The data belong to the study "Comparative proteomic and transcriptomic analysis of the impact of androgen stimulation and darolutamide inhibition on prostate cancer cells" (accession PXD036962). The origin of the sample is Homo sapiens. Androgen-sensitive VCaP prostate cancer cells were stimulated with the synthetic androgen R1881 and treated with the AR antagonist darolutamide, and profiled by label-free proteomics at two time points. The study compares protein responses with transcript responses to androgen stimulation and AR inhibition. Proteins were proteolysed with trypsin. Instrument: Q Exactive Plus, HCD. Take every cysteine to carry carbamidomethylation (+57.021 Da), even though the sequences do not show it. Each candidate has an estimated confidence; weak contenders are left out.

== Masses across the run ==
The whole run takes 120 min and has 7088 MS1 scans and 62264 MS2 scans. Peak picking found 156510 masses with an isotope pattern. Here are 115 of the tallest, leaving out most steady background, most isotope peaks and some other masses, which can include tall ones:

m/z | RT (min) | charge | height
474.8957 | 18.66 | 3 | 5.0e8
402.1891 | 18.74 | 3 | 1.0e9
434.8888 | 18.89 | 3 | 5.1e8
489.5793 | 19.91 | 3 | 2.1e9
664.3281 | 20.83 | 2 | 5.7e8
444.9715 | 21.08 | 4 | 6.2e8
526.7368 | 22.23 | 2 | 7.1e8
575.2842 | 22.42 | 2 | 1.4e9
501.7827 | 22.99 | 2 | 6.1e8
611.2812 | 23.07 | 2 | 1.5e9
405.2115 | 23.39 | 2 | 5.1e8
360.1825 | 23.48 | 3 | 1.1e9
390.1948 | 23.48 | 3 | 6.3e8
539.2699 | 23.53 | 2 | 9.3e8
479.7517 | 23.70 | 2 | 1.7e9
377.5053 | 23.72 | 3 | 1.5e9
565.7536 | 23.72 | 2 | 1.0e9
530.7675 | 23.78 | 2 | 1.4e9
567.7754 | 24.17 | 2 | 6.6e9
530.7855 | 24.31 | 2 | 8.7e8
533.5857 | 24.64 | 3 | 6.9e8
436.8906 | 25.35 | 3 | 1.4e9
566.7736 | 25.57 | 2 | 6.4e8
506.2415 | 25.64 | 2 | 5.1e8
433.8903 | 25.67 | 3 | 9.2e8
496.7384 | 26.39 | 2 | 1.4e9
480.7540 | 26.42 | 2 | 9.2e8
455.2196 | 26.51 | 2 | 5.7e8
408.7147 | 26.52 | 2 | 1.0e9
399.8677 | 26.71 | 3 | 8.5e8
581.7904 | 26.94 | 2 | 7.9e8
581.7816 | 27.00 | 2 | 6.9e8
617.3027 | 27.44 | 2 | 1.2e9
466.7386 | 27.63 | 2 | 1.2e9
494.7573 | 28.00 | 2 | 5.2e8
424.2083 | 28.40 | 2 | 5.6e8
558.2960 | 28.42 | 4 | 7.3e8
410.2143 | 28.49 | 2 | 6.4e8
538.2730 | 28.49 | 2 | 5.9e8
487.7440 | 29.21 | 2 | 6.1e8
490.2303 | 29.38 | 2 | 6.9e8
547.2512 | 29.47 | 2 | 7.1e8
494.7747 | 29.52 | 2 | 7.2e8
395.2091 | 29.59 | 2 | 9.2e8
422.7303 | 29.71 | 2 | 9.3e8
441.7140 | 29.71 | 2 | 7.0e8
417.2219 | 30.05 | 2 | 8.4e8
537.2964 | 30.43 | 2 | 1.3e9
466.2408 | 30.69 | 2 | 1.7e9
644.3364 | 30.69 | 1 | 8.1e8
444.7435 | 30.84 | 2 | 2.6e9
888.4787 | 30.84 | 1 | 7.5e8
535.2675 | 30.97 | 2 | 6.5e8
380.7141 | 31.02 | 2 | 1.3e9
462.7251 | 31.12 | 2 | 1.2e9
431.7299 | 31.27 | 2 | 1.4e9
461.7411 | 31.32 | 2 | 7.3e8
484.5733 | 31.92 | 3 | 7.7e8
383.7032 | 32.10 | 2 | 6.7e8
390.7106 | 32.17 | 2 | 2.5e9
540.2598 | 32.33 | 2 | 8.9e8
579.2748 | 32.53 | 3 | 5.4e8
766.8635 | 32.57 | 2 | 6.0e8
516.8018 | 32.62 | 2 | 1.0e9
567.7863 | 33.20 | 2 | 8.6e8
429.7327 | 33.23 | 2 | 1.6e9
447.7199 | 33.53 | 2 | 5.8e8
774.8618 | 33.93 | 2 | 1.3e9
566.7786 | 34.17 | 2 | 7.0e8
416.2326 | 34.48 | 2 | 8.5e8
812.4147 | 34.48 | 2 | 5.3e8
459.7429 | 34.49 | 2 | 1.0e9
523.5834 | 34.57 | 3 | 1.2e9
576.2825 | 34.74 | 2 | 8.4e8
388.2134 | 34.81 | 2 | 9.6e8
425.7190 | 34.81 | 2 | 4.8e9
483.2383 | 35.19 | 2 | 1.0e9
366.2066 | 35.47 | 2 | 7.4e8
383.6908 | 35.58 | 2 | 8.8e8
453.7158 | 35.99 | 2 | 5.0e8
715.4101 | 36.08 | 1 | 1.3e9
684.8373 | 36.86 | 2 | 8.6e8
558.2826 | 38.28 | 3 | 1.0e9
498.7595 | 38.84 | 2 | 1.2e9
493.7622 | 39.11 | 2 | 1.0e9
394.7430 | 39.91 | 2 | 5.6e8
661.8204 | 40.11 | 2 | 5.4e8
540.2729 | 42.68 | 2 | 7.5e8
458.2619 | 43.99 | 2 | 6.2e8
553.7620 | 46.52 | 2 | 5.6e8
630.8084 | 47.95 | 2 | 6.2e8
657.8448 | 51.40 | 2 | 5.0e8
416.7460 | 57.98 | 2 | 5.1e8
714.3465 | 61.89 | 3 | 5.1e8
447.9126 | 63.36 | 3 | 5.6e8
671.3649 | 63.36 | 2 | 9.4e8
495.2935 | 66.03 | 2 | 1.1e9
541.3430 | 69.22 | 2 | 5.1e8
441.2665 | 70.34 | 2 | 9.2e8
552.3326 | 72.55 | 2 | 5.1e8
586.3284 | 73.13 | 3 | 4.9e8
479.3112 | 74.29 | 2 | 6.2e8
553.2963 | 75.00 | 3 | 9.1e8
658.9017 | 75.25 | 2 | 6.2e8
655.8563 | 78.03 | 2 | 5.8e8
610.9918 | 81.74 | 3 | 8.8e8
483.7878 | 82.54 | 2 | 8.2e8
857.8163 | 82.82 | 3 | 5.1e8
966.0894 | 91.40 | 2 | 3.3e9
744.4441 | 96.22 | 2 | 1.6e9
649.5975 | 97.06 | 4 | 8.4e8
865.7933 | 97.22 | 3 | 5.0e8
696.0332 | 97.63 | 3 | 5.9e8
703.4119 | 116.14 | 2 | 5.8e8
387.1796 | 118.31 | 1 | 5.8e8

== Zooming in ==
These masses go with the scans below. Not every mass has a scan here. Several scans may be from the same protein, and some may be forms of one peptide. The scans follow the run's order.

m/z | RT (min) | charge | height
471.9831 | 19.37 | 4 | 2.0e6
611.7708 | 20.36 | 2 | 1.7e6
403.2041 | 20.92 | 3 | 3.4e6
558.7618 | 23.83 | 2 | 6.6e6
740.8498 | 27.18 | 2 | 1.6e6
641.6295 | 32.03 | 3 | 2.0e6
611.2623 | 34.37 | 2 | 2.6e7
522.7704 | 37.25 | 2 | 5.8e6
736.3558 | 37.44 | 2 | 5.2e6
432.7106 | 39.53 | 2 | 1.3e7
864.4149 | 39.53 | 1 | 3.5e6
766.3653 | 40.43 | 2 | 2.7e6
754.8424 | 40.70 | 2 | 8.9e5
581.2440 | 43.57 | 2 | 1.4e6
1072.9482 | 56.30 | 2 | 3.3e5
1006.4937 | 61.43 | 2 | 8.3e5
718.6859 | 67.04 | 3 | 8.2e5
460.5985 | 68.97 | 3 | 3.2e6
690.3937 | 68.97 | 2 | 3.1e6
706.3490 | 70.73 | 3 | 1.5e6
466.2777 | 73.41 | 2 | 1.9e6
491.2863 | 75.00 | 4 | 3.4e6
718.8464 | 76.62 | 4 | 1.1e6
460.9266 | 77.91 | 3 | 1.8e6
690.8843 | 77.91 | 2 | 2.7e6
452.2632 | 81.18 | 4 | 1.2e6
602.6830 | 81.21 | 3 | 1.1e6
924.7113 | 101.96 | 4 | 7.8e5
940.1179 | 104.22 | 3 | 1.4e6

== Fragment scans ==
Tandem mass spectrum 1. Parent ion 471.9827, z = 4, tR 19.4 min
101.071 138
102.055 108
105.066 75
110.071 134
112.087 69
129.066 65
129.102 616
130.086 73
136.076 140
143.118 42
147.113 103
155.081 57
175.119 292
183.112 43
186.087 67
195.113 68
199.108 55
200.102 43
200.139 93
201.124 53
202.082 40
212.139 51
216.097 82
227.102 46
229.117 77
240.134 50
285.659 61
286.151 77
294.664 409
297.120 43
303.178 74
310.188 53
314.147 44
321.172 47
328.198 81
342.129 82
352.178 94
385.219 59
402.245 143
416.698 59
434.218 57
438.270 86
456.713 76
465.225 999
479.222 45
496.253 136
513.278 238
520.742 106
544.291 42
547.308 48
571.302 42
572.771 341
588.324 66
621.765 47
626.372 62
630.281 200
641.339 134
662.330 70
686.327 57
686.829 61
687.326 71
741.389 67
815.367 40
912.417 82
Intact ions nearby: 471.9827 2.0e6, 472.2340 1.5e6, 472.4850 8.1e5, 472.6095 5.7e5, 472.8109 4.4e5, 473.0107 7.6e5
Call: KAQGQLDSQPEDQRER
Est. probability: 99%
Also possible: none
From: Pleckstrin homology-like domain family B member 3 (PHLDB3, Q6NSJ2)
Assignments: 465.225 y7^2+, 294.664 y4^2+, 572.771 y9^2+, 175.119 y1, 513.278 b5, 630.281 y10^2+, 101.071 imm. Q, 496.253 b5-NH3, 102.055 imm. E, 520.742 y8-NH3^2+, 352.178 y5^2+, 200.139 b2, 342.129 internal-PED, 912.417 y7-NH3, 216.097 internal-SQ, 328.198 b3, 286.151 y2-H2O, 229.117 internal-LD, 456.713 y7-NH3^2+, 687.326 y11^2+ 13C, 112.087 imm. R-NH3, 741.389 b7, 186.087 internal-QG, 588.324 y4, 686.829 y11^2+, 285.659 y4-H2O^2+, 416.698 y6^2+, 385.219 b4, 686.327 y5-NH3, 199.108 internal-PE-CO, 201.124 internal-LD-CO, 310.188 b3-H2O, 621.765 y10-NH3^2+, 227.102 internal-PE, 314.147 internal-QGQ, 183.112 b2-NH3, 200.102 internal-AQ, 815.367 y6-NH3

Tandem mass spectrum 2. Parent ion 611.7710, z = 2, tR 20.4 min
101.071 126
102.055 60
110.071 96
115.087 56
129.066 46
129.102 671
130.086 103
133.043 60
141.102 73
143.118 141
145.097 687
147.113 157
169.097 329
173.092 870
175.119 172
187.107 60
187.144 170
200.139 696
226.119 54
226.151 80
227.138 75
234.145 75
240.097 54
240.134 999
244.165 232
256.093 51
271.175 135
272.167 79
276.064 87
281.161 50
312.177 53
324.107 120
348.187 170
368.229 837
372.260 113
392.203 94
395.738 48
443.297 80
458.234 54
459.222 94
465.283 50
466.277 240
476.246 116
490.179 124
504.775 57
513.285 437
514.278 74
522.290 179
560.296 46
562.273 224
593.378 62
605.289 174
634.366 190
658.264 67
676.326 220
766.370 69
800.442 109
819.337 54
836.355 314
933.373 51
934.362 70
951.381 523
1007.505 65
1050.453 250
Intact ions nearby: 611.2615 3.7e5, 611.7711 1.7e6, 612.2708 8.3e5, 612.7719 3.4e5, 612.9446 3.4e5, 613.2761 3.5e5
Call: TAVDCAEQNSK
Est. probability: 99%
Also possible: none
From: Ankyrin repeat domain-containing protein 27 (ANKRD27, Q96NW4)
Assignments: 173.092 b2, 145.097 a2, 129.102 y1-H2O, 951.381 y8, 836.355 y7, 1050.453 y9, 244.165 a3, 676.326 y6, 605.289 y5, 348.187 y3, 147.113 y1, 101.071 imm. Q, 476.246 y4, 130.086 y1-NH3, 459.222 y4-NH3, 234.145 y2, 934.362 y8-NH3, 102.055 imm. E, 133.043 imm. C(cam), 819.337 y7-NH3, 458.234 y4-H2O, 933.373 y8-H2O

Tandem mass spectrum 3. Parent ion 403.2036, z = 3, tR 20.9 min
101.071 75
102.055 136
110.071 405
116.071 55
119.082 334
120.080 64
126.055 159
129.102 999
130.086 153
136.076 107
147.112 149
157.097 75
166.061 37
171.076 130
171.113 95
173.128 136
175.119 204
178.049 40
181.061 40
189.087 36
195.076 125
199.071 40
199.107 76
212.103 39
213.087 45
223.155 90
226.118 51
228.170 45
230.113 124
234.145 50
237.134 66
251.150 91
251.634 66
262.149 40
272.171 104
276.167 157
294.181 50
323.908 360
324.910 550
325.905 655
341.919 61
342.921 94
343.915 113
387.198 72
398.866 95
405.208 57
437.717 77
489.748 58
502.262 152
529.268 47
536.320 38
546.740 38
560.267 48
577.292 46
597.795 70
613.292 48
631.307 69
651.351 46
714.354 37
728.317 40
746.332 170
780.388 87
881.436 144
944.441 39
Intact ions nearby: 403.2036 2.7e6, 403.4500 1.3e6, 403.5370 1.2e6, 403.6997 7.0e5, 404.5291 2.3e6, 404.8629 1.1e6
Call: TQPTEDNKFK
Est. probability: 90%
Also possible: none
From: DNA (cytosine-5)-methyltransferase 1 (DNMT1, P26358)
Assignments: 129.102 y1-H2O, 130.086 y1-NH3, 147.112 y1, 881.436 y7, 102.055 imm. E, 230.113 b2, 780.388 y6, 101.071 imm. Q, 120.080 imm. F, 489.748 y8^2+, 294.181 y2, 651.351 y5, 213.087 b2-NH3, 212.103 b2-H2O, 536.320 y4
Looks chimeric with: IHNPDEPETR [z=3] - 175.119 y1, 251.150 b2, 276.167 y2, 405.208 y3, 502.262 y4, 631.307 y5, 746.332 y6

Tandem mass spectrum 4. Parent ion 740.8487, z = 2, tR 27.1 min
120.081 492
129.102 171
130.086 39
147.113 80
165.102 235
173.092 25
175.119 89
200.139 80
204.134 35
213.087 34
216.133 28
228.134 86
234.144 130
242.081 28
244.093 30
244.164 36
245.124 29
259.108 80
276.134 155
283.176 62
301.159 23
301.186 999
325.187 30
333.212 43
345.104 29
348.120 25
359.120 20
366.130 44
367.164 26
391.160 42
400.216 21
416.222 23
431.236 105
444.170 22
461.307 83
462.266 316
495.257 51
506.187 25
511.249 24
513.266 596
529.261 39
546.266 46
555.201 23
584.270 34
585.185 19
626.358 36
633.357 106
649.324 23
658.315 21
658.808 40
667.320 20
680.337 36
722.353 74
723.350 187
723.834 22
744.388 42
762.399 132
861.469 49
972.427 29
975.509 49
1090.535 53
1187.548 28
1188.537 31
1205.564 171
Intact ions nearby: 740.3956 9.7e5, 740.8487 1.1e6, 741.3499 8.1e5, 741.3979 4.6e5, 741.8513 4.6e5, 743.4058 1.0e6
Call: FQDDNVEGDKVSK
Est. probability: 99%
Also possible: none
From: Nuclear pore complex protein Nup205 (NUP205, Q92621)
Assignments: 120.081 imm. F, 129.102 y1-H2O, 1205.564 y11, 276.134 b2, 762.399 y7, 234.144 y2, 633.357 y6, 431.236 y8^2+, 461.307 y4, 259.108 b2-NH3, 147.113 y1, 1090.535 y10, 975.509 y9, 861.469 y8, 333.212 y3, 744.388 y7-H2O, 391.160 b3, 130.086 y1-NH3, 1188.537 y11-NH3, 345.104 internal-DDN, 1187.548 y11-H2O, 216.133 y2-H2O, 506.187 b4, 444.170 internal-DDNV, 400.216 internal-GDKV, 658.315 y12-H2O^2+, 359.120 internal-QDD, 667.320 y12^2+

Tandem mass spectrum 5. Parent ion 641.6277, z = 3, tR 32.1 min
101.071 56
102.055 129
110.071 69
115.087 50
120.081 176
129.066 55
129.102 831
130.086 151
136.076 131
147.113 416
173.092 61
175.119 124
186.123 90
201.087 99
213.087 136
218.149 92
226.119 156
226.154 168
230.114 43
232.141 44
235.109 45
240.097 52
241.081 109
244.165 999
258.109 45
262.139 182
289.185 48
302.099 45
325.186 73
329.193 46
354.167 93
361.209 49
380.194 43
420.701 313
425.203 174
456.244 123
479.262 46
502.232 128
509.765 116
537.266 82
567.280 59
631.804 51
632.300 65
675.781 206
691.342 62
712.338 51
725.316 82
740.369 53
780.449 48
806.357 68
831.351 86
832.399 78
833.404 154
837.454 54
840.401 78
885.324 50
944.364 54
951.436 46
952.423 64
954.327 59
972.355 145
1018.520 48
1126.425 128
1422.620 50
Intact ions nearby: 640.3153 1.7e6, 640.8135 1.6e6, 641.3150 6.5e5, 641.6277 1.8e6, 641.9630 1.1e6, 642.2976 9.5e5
Call: QEEEDRDSPGPQVPDPK
Est. probability: 90%
Also possible: none
From: Pleckstrin homology-like domain family B member 3 (PHLDB3, Q6NSJ2)
Assignments: 244.165 y2, 129.102 y1-H2O, 147.113 y1, 675.781 b12-H2O^2+, 226.154 y2-H2O, 833.404 y15^2+, 130.086 y1-NH3, 972.355 b8-NH3, 102.055 imm. E, 1126.425 b10-NH3, 456.244 y4, 241.081 b2-NH3, 831.351 b15-H2O^2+, 725.316 b13-H2O^2+, 537.266 internal-PQVPD, 325.186 internal-PQV, 101.071 a1, 837.454 y8, 240.097 b2-H2O, 885.324 b7-NH3, 479.262 internal-PGPQV, 258.109 b2, 380.194 internal-PGPQ, 230.114 a2

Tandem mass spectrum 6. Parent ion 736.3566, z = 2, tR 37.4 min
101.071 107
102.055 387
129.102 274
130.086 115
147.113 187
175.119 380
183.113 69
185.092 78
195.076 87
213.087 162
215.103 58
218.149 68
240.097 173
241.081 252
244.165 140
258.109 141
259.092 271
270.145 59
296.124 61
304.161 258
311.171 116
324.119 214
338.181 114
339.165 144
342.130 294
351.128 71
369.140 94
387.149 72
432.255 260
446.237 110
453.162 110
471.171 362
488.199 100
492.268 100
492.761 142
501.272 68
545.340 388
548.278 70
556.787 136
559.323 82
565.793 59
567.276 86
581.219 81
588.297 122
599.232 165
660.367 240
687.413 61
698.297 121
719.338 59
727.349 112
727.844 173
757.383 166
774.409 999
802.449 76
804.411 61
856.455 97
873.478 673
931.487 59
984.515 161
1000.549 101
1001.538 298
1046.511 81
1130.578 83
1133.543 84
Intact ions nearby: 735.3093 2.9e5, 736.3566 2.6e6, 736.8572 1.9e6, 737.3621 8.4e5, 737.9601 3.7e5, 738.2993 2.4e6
Call: (pyro)-QTEEQVNDLKER
Est. probability: 99%
Also possible: none
From: Nucleoprotein TPR (TPR, P12270)
Assignments: 774.409 y6, 873.478 y7, 545.340 y4, 102.055 imm. E, 175.119 y1, 471.171 b4, 1001.538 y8, 342.130 b3, 259.092 internal-EE, 432.255 y3, 304.161 y2, 241.081 internal-EE-H2O, 660.367 y5, 324.119 b3-H2O, 240.097 internal-EQ-H2O, 727.844 parent-NH3^2+, 757.383 y6-NH3, 599.232 b5, 213.087 b2, 984.515 y8-NH3, 492.761 y8-NH3^2+, 258.109 internal-EQ, 556.787 y9-H2O^2+, 698.297 b6, 727.349 parent-H2O^2+, 453.162 b4-H2O, 101.071 imm. Q, 488.199 internal-TEEQ, 492.268 y8-H2O^2+, 856.455 y7-NH3, 369.140 internal-EEQ-H2O, 195.076 b2-H2O, 1130.578 y9, 581.219 b5-H2O, 185.092 a2, 387.149 internal-EEQ, 501.272 y8^2+, 565.793 y9^2+

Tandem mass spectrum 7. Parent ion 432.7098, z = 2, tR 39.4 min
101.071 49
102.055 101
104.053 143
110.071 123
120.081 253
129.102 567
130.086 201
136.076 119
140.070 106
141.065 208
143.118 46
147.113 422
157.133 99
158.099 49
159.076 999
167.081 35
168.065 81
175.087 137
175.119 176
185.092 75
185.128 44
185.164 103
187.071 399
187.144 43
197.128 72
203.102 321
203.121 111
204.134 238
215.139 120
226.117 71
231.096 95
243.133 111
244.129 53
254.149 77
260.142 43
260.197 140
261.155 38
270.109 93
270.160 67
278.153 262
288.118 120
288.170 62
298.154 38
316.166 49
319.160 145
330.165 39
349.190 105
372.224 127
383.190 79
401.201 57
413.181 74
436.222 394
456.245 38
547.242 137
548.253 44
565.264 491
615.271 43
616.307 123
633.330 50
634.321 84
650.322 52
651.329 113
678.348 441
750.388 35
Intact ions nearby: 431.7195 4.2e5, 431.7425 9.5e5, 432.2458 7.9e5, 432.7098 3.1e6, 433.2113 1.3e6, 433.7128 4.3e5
Call: DALESAMK
Est. probability: 99%
Also possible: none
From: Protein transport protein Sec16A (SEC16A, O15027)
Assignments: 159.076 a2, 129.102 y1-H2O, 565.264 y5, 678.348 y6, 147.113 y1, 187.071 b2, 436.222 y4, 278.153 y2, 130.086 y1-NH3, 104.053 imm. M, 215.139 internal-LE-CO, 288.118 internal-ESA, 243.133 internal-LE, 349.190 y3, 102.055 imm. E, 157.133 internal-AL-CO, 270.109 internal-ESA-H2O, 401.201 internal-ALES, 185.128 internal-AL, 260.142 y2-H2O, 330.165 internal-LES

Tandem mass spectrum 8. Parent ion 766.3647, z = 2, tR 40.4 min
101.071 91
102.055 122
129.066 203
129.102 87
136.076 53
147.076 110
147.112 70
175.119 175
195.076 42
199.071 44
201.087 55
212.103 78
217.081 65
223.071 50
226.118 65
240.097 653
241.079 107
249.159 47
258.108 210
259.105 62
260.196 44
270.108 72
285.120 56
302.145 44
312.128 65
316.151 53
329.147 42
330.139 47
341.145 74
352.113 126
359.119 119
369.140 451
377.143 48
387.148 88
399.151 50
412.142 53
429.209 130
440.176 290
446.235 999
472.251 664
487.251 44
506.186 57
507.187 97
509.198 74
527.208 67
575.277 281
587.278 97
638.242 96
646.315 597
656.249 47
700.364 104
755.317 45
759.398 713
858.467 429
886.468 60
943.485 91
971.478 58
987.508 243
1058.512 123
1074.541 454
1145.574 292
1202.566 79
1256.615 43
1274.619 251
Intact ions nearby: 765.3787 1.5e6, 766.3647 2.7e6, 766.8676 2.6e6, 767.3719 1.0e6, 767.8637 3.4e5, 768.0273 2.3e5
Call: EQEASEVLAEPSSR
Est. probability: 99%
Also possible: none
From: Pleckstrin homology-like domain family B member 3 (PHLDB3, Q6NSJ2)
Assignments: 446.235 y4, 759.398 y7, 240.097 b2-H2O, 646.315 y6, 1074.541 y10, 369.140 b3-H2O, 858.467 y8, 1145.574 y11, 440.176 b4-H2O, 575.277 y5, 1274.619 y12, 987.508 y9, 258.108 b2, 175.119 y1, 429.209 y4-NH3, 102.055 a1, 241.079 b2-NH3, 101.071 imm. Q, 387.148 b3, 527.208 b5-H2O, 217.081 internal-SE, 201.087 internal-EA, 316.151 internal-SEV, 656.249 b6-H2O, 755.317 b7-H2O, 199.071 internal-SE-H2O, 1256.615 y12-H2O, 329.147 internal-QEA

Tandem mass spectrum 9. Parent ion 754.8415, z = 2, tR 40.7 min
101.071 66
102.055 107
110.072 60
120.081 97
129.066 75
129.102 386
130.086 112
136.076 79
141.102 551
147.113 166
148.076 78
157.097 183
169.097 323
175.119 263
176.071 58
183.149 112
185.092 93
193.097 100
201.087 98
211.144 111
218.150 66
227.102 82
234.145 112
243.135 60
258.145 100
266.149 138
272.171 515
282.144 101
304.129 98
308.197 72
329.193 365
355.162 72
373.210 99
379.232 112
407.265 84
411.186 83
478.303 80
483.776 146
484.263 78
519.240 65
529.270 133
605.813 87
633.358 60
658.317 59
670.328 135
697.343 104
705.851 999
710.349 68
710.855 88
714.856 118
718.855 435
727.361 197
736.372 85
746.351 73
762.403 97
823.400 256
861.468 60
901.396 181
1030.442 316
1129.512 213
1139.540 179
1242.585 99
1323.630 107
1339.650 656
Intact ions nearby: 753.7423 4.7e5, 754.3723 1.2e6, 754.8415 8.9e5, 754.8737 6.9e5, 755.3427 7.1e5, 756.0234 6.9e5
Call: (fo)-FQDDNVEGDKVSK
Est. probability: 40%
Also possible: something else [60%]
From: Nuclear pore complex protein Nup205 (NUP205, Q92621), if the peptide is right
Assignments: 129.102 y1-H2O, 147.113 y1, 130.086 y1-NH3, 234.145 y2, 102.055 imm. E, 304.129 b2, 762.403 y7, 120.081 imm. F, 148.076 a1, 101.071 imm. Q, 861.468 y8, 633.358 y6, 176.071 b1

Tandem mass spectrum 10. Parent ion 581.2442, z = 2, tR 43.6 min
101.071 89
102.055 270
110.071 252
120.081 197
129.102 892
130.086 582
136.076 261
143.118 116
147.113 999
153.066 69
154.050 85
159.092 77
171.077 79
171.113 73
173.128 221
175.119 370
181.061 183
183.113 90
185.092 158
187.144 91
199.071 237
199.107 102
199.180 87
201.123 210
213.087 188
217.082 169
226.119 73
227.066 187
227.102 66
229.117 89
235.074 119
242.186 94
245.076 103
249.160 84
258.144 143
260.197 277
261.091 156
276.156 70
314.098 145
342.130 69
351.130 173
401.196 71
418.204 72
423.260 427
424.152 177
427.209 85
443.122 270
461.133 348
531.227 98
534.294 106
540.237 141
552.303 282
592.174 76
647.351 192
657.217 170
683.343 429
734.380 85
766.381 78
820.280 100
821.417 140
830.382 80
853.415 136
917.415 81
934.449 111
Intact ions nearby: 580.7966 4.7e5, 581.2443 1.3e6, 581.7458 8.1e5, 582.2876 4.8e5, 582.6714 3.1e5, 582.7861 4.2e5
Call: EDSM(ox)MEYLK
Est. probability: 99%
Also possible: none
From: Radixin (RDX, P35241)
Assignments: 147.113 y1, 129.102 y1-H2O, 130.086 y1-NH3, 683.343 y5, 423.260 y3, 461.133 b4-H2O, 552.303 y4, 260.197 y2, 102.055 a1, 136.076 imm. Y, 227.066 b2-H2O, 424.152 internal-MEY, 217.082 a2, 261.091 internal-ME, 314.098 b3-H2O, 853.415 y7-CH4SO, 235.074 internal-SM(ox), 534.294 y4-H2O, 245.076 b2, 242.186 y2-H2O, 917.415 y7, 830.382 y6, 766.381 y6-CH4SO, 592.174 b5-H2O

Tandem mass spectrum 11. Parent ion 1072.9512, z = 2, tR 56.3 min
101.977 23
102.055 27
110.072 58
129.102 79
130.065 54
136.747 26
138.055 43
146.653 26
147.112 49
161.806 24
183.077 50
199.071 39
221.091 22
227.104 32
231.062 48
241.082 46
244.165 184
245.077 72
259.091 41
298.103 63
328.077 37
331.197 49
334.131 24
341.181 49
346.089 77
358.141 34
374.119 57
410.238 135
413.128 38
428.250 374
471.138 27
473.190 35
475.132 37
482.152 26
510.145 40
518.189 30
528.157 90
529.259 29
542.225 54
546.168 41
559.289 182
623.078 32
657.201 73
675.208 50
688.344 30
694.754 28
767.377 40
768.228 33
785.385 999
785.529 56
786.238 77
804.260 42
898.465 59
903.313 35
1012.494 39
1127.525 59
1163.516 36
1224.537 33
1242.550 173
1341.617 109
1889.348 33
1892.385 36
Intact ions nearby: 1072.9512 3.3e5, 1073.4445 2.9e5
Call: EADDDEEVDDNIPEMPSPK
Est. probability: 99%
Also possible: none
From: DNA (cytosine-5)-methyltransferase 1 (DNMT1, P26358)
Assignments: 785.385 y7, 428.250 y4, 244.165 y2, 559.289 y5, 1242.550 y11, 410.238 y4-H2O, 1341.617 y12, 528.157 b5-H2O, 129.102 y1-H2O, 786.238 b7-H2O, 346.089 internal-DDD, 657.201 b6-H2O, 245.077 internal-DE, 298.103 b3-H2O, 898.465 y8, 1127.525 y10, 374.119 internal-DEE, 542.225 internal-PEMPS, 183.077 b2-H2O, 675.208 b6, 147.112 y1, 331.197 y3, 231.062 internal-DD, 241.082 internal-EE-H2O, 804.260 b7, 546.168 b5, 259.091 internal-EE, 767.377 y7-H2O, 1012.494 y9, 413.128 b4-H2O, 475.132 internal-DDDE, 903.313 b8, 473.190 internal-DEEV, 358.141 internal-PEM, 1224.537 y11-H2O, 227.104 internal-PE, 688.344 y6, 102.055 a1

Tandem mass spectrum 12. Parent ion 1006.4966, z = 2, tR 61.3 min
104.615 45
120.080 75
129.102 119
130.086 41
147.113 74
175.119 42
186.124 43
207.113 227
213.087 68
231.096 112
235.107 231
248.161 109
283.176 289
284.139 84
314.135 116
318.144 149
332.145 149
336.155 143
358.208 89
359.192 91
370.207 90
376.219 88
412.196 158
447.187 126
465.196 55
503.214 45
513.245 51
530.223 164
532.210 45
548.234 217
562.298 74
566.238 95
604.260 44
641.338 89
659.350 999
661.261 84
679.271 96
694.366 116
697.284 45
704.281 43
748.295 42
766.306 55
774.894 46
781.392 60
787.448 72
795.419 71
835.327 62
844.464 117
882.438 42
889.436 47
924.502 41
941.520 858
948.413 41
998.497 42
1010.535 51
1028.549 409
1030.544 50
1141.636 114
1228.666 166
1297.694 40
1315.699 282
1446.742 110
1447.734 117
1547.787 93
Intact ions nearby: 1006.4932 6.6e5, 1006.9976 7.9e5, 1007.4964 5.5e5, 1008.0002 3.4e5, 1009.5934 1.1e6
Call: SFTETMSSLSPGKPWQTK
Est. probability: 99%
Also possible: none
From: MYG1 exonuclease (MYG1, Q9HB07)
Assignments: 659.350 y5, 941.520 y8, 1028.549 y9, 283.176 internal-PGK, 1315.699 y12, 235.107 b2, 207.113 a2, 548.234 b5-H2O, 1228.666 y11, 412.196 internal-PWQ, 332.145 internal-TET, 318.144 b3-H2O, 336.155 b3, 447.187 b4-H2O, 129.102 y1-H2O, 1447.734 y13 13C, 844.464 y7, 694.366 internal-PGKPWQ, 314.135 internal-TET-H2O, 1141.636 y10, 231.096 internal-TE, 1446.742 y13, 248.161 y2, 679.271 b6-H2O, 1547.787 y14, 359.192 y3-NH3, 370.207 internal-SPGK, 641.338 y5-H2O, 358.208 y3-H2O, 376.219 y3, 284.139 internal-PW, 120.080 imm. F, 147.113 y1, 562.298 y4, 787.448 y6, 213.087 internal-TE-H2O, 766.306 b7-H2O, 465.196 b4, 513.245 internal-PWQT, 1010.535 y9-H2O, 889.436 y16^2+, 697.284 b6, 186.124 internal-GK, 130.086 y1-NH3, 1297.694 y12-H2O

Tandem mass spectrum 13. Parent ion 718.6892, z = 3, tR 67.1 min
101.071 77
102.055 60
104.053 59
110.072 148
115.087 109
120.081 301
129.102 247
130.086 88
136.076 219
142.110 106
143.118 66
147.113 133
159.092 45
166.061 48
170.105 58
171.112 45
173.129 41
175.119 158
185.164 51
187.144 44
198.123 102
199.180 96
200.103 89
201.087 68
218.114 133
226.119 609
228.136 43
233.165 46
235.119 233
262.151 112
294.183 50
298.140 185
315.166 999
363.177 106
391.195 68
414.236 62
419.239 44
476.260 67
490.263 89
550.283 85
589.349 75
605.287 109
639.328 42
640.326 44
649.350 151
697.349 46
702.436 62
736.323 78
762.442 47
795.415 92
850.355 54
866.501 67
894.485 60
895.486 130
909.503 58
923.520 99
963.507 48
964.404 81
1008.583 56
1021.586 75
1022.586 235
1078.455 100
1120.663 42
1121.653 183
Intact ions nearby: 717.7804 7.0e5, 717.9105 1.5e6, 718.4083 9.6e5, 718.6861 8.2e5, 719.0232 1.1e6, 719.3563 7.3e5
Call: PHLAMVLSNLNNNMDVESR
Est. probability: 99%
Also possible: none
From: Protein transport protein Sec16A (SEC16A, O15027)
Assignments: 315.166 internal-LSN, 235.119 b2, 175.119 y1, 649.350 b6, 110.072 imm. H, 262.151 y2, 605.287 y5, 1078.455 y9, 490.263 y4, 550.283 b5, 964.404 y8, 736.323 y6, 391.195 y3, 414.236 internal-VLSN, 102.055 imm. E, 104.053 imm. M, 963.507 b9, 762.442 b7, 419.239 b4

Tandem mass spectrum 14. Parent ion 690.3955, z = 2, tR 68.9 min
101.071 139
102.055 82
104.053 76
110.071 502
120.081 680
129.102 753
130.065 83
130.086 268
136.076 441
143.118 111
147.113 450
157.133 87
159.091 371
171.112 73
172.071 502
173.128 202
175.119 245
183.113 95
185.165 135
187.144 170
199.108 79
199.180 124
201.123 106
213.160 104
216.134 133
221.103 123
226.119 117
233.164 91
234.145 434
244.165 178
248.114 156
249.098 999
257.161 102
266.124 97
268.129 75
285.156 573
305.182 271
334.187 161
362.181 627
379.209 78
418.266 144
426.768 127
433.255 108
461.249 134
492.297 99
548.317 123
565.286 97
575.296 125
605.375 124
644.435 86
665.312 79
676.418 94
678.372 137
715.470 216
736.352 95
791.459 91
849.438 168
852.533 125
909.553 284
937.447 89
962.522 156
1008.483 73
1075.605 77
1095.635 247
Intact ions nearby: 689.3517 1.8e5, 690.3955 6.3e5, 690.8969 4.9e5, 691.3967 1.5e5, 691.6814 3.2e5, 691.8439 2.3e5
Call: NGLWGHALLLASK
Est. probability: 99%
Also possible: none
From: Protein transport protein Sec16A (SEC16A, O15027)
Assignments: 129.102 y1-H2O, 285.156 b3, 172.071 b2, 110.071 imm. H, 147.113 y1, 234.145 y2, 159.091 imm. W, 909.553 y9, 305.182 y3, 130.086 y1-NH3, 1095.635 y10, 715.470 y7, 849.438 b8, 962.522 b9, 418.266 y4, 216.134 y2-H2O, 426.768 y8^2+, 852.533 y8, 548.317 y10^2+, 143.118 internal-GL-CO, 257.161 a3, 266.124 internal-GHA, 736.352 b7, 644.435 y6, 665.312 b6, 379.209 internal-GHAL, 1075.605 b10, 268.129 b3-NH3, 171.112 internal-GL

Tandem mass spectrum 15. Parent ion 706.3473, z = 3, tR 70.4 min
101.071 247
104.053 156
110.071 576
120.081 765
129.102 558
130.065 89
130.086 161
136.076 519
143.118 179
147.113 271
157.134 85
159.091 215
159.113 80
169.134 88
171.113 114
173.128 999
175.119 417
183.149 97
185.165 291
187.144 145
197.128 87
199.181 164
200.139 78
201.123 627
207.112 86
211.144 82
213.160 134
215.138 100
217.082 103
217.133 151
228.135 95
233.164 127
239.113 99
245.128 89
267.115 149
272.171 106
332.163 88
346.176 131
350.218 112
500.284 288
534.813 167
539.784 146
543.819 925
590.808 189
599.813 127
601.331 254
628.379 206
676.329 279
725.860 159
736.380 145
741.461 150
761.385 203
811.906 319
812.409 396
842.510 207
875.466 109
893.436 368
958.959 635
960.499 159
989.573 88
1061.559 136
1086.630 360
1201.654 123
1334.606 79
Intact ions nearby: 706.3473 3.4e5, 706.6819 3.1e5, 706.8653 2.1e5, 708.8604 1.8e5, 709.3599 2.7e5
Call: TVMYTAVGSEWRPFGYPR
Est. probability: 99%
Also possible: none
From: Mitochondrial chaperone BCS1 (BCS1L, Q9Y276)
Assignments: 173.128 a2, 120.081 imm. F, 958.959 y16^2+, 201.123 b2, 136.076 imm. Y, 175.119 y1, 812.409 y14^2+ 13C, 893.436 y15^2+, 811.906 y14^2+, 676.329 y11^2+, 159.091 imm. W, 761.385 y13^2+, 143.118 internal-AV-CO, 725.860 y12^2+, 104.053 imm. M, 217.133 internal-PF-CO, 539.784 y8^2+, 736.380 y6, 171.113 internal-AV, 272.171 y2, 217.082 internal-SE, 228.135 internal-AVG, 245.128 internal-PF, 332.163 b3

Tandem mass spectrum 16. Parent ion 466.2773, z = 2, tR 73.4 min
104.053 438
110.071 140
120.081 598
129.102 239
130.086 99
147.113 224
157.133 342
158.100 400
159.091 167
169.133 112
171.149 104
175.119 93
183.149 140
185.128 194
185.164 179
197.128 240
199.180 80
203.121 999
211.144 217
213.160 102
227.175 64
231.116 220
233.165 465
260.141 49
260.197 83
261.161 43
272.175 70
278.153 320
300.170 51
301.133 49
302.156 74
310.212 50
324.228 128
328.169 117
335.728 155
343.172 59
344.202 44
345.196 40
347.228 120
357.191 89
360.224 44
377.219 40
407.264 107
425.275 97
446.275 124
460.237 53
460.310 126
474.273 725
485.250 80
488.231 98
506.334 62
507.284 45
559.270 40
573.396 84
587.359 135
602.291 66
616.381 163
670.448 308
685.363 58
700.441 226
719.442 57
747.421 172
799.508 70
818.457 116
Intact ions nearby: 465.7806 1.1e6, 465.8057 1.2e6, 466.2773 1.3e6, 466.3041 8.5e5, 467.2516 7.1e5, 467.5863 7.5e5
Call: LAMGIWIK
Est. probability: 99%
Also possible: none
From: ATP-binding cassette sub-family B member 6 (ABCB6, Q9NP58)
Assignments: 104.053 imm. M, 157.133 a2, 129.102 y1-H2O, 147.113 y1, 185.128 b2, 747.421 y6, 159.091 imm. W, 616.381 y5, 446.275 y3, 818.457 y7, 130.086 y1-NH3, 488.231 internal-MGIW, 357.191 internal-GIW, 260.197 y2

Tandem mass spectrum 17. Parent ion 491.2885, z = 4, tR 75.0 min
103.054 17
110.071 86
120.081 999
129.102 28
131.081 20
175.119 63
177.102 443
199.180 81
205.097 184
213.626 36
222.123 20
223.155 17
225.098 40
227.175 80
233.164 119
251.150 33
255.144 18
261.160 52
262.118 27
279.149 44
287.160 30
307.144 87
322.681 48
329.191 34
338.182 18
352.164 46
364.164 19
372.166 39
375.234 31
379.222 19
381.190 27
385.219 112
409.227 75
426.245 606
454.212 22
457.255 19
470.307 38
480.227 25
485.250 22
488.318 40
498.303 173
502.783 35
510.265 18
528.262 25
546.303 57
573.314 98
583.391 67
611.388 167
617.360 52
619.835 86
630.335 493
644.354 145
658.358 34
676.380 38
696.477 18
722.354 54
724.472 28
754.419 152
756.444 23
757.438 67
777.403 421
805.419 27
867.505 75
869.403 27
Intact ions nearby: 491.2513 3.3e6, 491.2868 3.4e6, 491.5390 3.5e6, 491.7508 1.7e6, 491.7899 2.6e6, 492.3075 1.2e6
Call: RVELLIFSHLHELSLR
Est. probability: 99%
Also possible: none
From: ATP-binding cassette sub-family B member 6 (ABCB6, Q9NP58)
Assignments: 120.081 b2-NH3^2+, 498.303 b4, 611.388 b5, 754.419 y6, 385.219 b3, 619.835 y10^2+, 110.071 imm. H, 867.505 y7, 583.391 a5, 175.119 y1, 546.303 y9^2+, 617.360 y5, 488.318 y4, 372.166 internal-FSH, 676.380 y11^2+, 470.307 y4-H2O, 502.783 y8^2+, 375.234 y3, 724.472 b6, 485.250 internal-IFSH, 338.182 internal-SHL, 696.477 a6
Looks chimeric with: GFFGFPGPR [z=2] - 205.097 b2, 329.191 y3, 352.164 b3, 426.245 y4, 573.314 y5, 630.335 y6, 777.403 y7

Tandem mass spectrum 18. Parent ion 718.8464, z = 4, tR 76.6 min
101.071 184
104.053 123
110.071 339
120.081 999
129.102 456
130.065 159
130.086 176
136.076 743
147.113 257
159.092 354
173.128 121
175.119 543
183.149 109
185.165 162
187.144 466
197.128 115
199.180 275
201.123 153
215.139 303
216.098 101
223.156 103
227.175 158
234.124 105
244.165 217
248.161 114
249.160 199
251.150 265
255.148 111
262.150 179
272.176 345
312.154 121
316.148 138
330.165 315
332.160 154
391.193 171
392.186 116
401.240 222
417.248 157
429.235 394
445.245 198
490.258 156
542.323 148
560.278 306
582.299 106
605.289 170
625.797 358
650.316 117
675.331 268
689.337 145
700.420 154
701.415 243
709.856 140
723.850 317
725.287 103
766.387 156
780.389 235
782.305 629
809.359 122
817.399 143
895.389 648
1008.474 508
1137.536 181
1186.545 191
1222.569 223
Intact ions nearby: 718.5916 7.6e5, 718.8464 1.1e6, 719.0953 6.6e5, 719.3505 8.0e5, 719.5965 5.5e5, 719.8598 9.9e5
Call: WGDWRPHLAMVLSNLNNNM(ox)DVESR picked at isotope +2
Est. probability: 80%
Also possible: something else [20%]
From: Protein transport protein Sec16A (SEC16A, O15027), if the peptide is right
Assignments: 175.119 y1, 625.797 b10^2+, 159.092 imm. W, 110.071 imm. H, 560.278 b9^2+, 675.331 b11^2+, 262.150 y2, 391.193 y3, 605.289 y5, 490.258 y4, 766.387 b13-H2O^2+, 104.053 imm. M

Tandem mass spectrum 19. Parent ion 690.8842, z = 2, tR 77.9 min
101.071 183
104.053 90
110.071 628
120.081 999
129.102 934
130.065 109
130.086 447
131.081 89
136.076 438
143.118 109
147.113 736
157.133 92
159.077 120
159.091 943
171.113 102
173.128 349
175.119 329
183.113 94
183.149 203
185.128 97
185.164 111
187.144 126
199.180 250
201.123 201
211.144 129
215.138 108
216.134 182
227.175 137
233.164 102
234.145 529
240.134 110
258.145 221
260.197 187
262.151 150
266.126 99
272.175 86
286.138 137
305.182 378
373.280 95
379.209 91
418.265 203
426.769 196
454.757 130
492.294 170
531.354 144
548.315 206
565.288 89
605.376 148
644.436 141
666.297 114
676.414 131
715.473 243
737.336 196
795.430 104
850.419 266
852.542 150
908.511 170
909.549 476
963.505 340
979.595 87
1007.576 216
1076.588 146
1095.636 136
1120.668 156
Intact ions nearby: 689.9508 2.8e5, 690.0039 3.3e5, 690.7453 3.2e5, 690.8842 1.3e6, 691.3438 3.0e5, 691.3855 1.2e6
Against scan 14, the neutral mass is about 0.98 Da heavier. The peaks in common include that scan's y3, y4, y6, y7, y8^2+, y9, y10 and y10^2+. Shifted by that mass: scan 14's b3 to 286.138, b6 to 666.297, b7 to 737.336, b8 to 850.419, b9 to 963.505.
Call: N(deam)GLWGHALLLASK
Est. probability: 98%
Also possible: none
From: Protein transport protein Sec16A (SEC16A, O15027)
Assignments: 159.091 imm. W, 129.102 y1-H2O, 147.113 y1, 110.071 imm. H, 234.145 y2, 909.549 y9, 130.086 y1-NH3, 305.182 y3, 963.505 b9, 850.419 b8, 199.180 internal-LL-CO, 715.473 y7, 258.145 a3, 548.315 y10^2+, 418.265 y4, 426.769 y8^2+, 737.336 b7, 216.134 y2-H2O, 1076.588 b10, 531.354 y5, 644.436 y6, 227.175 internal-LL, 286.138 b3, 1095.636 y10, 159.077 internal-AS, 666.297 b6, 143.118 internal-GL-CO, 171.113 internal-GL, 266.126 internal-GHA, 185.128 internal-AL, 157.133 internal-AL-CO, 379.209 internal-GHAL, 131.081 internal-AS-CO

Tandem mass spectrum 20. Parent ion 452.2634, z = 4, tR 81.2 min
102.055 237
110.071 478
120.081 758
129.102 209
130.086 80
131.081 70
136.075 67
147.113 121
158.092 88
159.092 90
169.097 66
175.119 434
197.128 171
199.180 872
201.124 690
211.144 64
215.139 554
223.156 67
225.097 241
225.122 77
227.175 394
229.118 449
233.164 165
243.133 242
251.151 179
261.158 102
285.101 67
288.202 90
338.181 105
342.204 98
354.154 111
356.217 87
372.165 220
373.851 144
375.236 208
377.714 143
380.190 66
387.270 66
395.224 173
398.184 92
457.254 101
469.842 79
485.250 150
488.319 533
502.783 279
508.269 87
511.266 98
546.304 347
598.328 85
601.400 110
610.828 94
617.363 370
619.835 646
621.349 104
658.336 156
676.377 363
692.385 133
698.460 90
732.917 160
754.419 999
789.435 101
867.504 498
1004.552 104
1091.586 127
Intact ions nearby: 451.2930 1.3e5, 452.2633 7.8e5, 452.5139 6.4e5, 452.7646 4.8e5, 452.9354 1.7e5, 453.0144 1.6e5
Compared with scan 17, the neutral mass is about 156.10 Da lighter. Shared peaks include scan 17's y4, y5, y6, y7, y8^2+, y9^2+, y10^2+ and y11^2+. Shifted by that mass: scan 17's b3 to 229.118 (b2 here), b4 to 342.204 (b3 here).
Call: VELLIFSHLHELSLR
Est. probability: 99%
Also possible: none
From: ATP-binding cassette sub-family B member 6 (ABCB6, Q9NP58)
Assignments: 754.419 y6, 199.180 internal-LL-CO, 120.081 imm. F, 201.124 a2, 619.835 y10^2+, 215.139 internal-EL-CO, 488.319 y4, 867.504 y7, 110.071 imm. H, 229.118 b2, 175.119 y1, 227.175 internal-LL, 617.363 y5, 676.377 y11^2+, 546.304 y9^2+, 502.783 y8^2+, 243.133 internal-EL, 225.097 internal-SH, 102.055 imm. E, 372.165 internal-FSH, 375.236 y3, 251.151 internal-HL, 233.164 internal-IF-CO, 732.917 y12^2+, 485.250 internal-IFSH, 377.714 y6^2+, 1091.586 y9, 354.154 internal-FSH-H2O, 338.181 internal-SHL, 1004.552 y8, 261.158 internal-IF, 342.204 b3, 610.828 y10-H2O^2+, 288.202 y2, 158.092 y1-NH3, 356.217 internal-ELL, 225.122 internal-EL-H2O, 223.156 internal-HL-CO, 380.190 internal-LHE

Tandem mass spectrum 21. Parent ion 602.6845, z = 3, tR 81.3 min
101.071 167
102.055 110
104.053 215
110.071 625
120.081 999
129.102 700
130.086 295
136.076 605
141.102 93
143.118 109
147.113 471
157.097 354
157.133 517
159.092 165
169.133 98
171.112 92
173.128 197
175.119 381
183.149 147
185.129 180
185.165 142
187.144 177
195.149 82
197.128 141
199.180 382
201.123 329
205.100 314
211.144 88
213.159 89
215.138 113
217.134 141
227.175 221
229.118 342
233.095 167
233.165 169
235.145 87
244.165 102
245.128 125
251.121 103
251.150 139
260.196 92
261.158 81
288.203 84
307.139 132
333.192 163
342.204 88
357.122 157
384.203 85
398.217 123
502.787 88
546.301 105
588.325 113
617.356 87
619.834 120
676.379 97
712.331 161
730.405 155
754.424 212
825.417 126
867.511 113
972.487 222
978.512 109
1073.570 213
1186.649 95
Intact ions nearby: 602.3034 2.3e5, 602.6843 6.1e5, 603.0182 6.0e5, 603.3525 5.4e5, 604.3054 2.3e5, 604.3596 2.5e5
The same neutral mass as scan 20, in a different charge state and at about the same time. The peaks in common include scan 20's y2, y5, y6, y7, y8^2+, y9^2+, y10^2+ and y11^2+.
Call: VELLIFSHLHELSLR
Est. probability: 99%
Also possible: none
From: ATP-binding cassette sub-family B member 6 (ABCB6, Q9NP58)
Assignments: 120.081 imm. F, 110.071 imm. H, 175.119 y1, 229.118 b2, 201.123 a2, 1073.570 y9-H2O, 754.424 y6, 619.834 y10^2+, 867.511 y7, 102.055 imm. E, 546.301 y9^2+, 676.379 y11^2+, 502.787 y8^2+, 342.204 b3, 617.356 y5, 288.203 y2

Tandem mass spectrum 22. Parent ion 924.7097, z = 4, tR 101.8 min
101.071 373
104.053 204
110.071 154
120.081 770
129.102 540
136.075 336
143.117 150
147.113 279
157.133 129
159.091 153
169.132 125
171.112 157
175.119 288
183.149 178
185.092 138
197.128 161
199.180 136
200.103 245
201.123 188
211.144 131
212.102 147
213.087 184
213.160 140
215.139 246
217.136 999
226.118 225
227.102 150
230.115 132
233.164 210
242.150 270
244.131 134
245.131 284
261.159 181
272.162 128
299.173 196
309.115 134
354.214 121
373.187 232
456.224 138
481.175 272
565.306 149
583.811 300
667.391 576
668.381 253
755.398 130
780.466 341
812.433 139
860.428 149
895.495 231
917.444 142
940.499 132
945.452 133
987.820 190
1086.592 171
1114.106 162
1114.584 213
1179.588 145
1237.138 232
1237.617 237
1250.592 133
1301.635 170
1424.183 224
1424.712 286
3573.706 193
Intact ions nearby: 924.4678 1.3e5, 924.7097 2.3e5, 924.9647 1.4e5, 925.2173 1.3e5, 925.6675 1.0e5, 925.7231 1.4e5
Call: MIQTNFIDMENMFDLLKEETEVKDLPGAGPLR picked at isotope +1
Est. probability: 35%
Also possible: MIQTNFIDMEN(deam)MFDLLKEETEVKDLPGAGPLR [35%]; MIQTN(deam)FIDMENMFDLLKEETEVKDLPGAGPLR [5%]; something else [25%]
From: ATP-binding cassette sub-family B member 6 (ABCB6, Q9NP58), if the peptide is right
Assignments for the leading candidate: 217.136 a2, 120.081 imm. F, 667.391 y7, 101.071 imm. Q, 780.466 y8, 175.119 y1, 245.131 b2, 373.187 b3, 895.495 y9, 226.118 internal-PGA, 1424.183 y25^2+, 104.053 imm. M, 1114.106 y20^2+, 456.224 b4-H2O, 945.452 b8-H2O

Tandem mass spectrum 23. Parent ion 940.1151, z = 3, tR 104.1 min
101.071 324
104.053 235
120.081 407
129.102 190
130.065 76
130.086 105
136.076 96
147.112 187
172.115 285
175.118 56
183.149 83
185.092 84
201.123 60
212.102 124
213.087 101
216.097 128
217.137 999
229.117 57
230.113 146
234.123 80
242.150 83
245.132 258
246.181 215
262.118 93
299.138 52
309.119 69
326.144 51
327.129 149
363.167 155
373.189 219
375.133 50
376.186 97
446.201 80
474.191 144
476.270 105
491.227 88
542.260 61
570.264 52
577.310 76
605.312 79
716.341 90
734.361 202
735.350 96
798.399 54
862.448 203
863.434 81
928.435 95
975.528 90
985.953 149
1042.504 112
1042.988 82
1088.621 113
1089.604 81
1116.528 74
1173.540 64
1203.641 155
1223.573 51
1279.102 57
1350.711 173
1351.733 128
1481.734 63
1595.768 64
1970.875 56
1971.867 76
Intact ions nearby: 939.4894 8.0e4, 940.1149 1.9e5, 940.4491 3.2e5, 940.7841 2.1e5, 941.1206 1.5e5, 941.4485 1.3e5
Call: MIQTNFIDMENMFDLLKEETEVK
Est. probability: 99%
Also possible: none
From: ATP-binding cassette sub-family B member 6 (ABCB6, Q9NP58)
Assignments: 217.137 a2, 120.081 imm. F, 101.071 imm. Q, 245.132 b2, 104.053 imm. M, 373.189 b3, 246.181 y2, 862.448 y7, 734.361 y6, 129.102 y1-H2O, 147.112 y1, 1350.711 y11, 363.167 internal-TNF, 1203.641 y10, 985.953 y16^2+, 230.113 internal-QT, 216.097 internal-TN, 212.102 internal-QT-H2O, 1088.621 y9, 1042.504 y17^2+, 130.086 y1-NH3, 476.270 y4, 376.186 internal-FID, 735.350 b6, 928.435 y15^2+, 262.118 internal-NF, 975.528 y8, 716.341 y6-H2O, 491.227 internal-QTNF, 242.150 internal-IQ, 1042.988 b17^2+, 234.123 internal-NF-CO, 605.312 y5, 1971.867 y16 13C, 1595.768 y13, 1481.734 y12, 201.123 internal-ID-CO, 1279.102 y21-NH3^2+, 229.117 internal-ID, 1970.875 y16, 798.399 y13^2+, 570.264 b5-H2O, 1223.573 y20^2+, 375.133 internal-MEN

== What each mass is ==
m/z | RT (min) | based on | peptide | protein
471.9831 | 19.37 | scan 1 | KAQGQLDSQPEDQRER | PHLDB3
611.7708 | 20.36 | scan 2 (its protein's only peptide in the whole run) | TAVDCAEQNSK | ANKRD27 (rests on one peptide)
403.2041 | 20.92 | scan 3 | TQPTEDNKFK | DNMT1
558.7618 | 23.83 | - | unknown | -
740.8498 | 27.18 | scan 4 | FQDDNVEGDKVSK | NUP205
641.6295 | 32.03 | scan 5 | QEEEDRDSPGPQVPDPK | PHLDB3
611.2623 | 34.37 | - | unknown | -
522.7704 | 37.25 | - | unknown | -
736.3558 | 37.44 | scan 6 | (pyro)-QTEEQVNDLKER | TPR
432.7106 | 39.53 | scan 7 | DALESAMK | SEC16A
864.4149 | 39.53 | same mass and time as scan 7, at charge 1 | DALESAMK | SEC16A
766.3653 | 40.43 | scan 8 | EQEASEVLAEPSSR | PHLDB3
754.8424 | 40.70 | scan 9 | (fo)-FQDDNVEGDKVSK (only a guess) | NUP205, if the peptide is right
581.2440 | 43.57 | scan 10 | EDSM(ox)MEYLK | RDX
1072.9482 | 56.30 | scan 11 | EADDDEEVDDNIPEMPSPK | DNMT1
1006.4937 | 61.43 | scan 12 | SFTETMSSLSPGKPWQTK | MYG1
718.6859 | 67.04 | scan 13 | PHLAMVLSNLNNNMDVESR | SEC16A
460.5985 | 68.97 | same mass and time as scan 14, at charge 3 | NGLWGHALLLASK | SEC16A
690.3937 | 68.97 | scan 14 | NGLWGHALLLASK | SEC16A
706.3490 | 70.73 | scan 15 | TVMYTAVGSEWRPFGYPR | BCS1L
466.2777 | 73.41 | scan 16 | LAMGIWIK | ABCB6
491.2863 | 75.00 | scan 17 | RVELLIFSHLHELSLR | ABCB6
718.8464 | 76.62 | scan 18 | WGDWRPHLAMVLSNLNNNM(ox)DVESR picked at isotope +2 (uncertain) | SEC16A, if the peptide is right
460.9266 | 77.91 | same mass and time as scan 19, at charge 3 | N(deam)GLWGHALLLASK | SEC16A
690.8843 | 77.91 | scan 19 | N(deam)GLWGHALLLASK | SEC16A
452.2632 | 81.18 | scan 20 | VELLIFSHLHELSLR | ABCB6
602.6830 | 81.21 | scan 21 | VELLIFSHLHELSLR | ABCB6
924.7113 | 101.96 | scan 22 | MIQTNFIDMENMFDLLKEETEVKDLPGAGPLR picked at isotope +1 (only a guess) | ABCB6, if the peptide is right
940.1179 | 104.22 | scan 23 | MIQTNFIDMENMFDLLKEETEVK | ABCB6

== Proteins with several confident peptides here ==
- Scans 1, 5 and 8: 3 peptides of Pleckstrin homology-like domain family B member 3 (PHLDB3, Q6NSJ2). These scans cover residues 34-47, 199-214 and 247-263 of its 640 residues.
- Scans 3 and 11: 2 peptides of DNA (cytosine-5)-methyltransferase 1 (DNMT1, P26358). These scans cover residues 698-716 and 882-891 of its 1616 residues.
- Scans 7, 13, 14 and 19: 3 peptides of Protein transport protein Sec16A (SEC16A, O15027). These scans cover residues 1632-1652 and 1703-1721 of its 2357 residues. Scan 18 may belong here too.
- Scans 16, 17, 20, 21 and 23: 4 peptides of ATP-binding cassette sub-family B member 6 (ABCB6, Q9NP58). These scans cover residues 136-143, 344-359 and 553-575 of its 842 residues. Scan 22 may belong here too.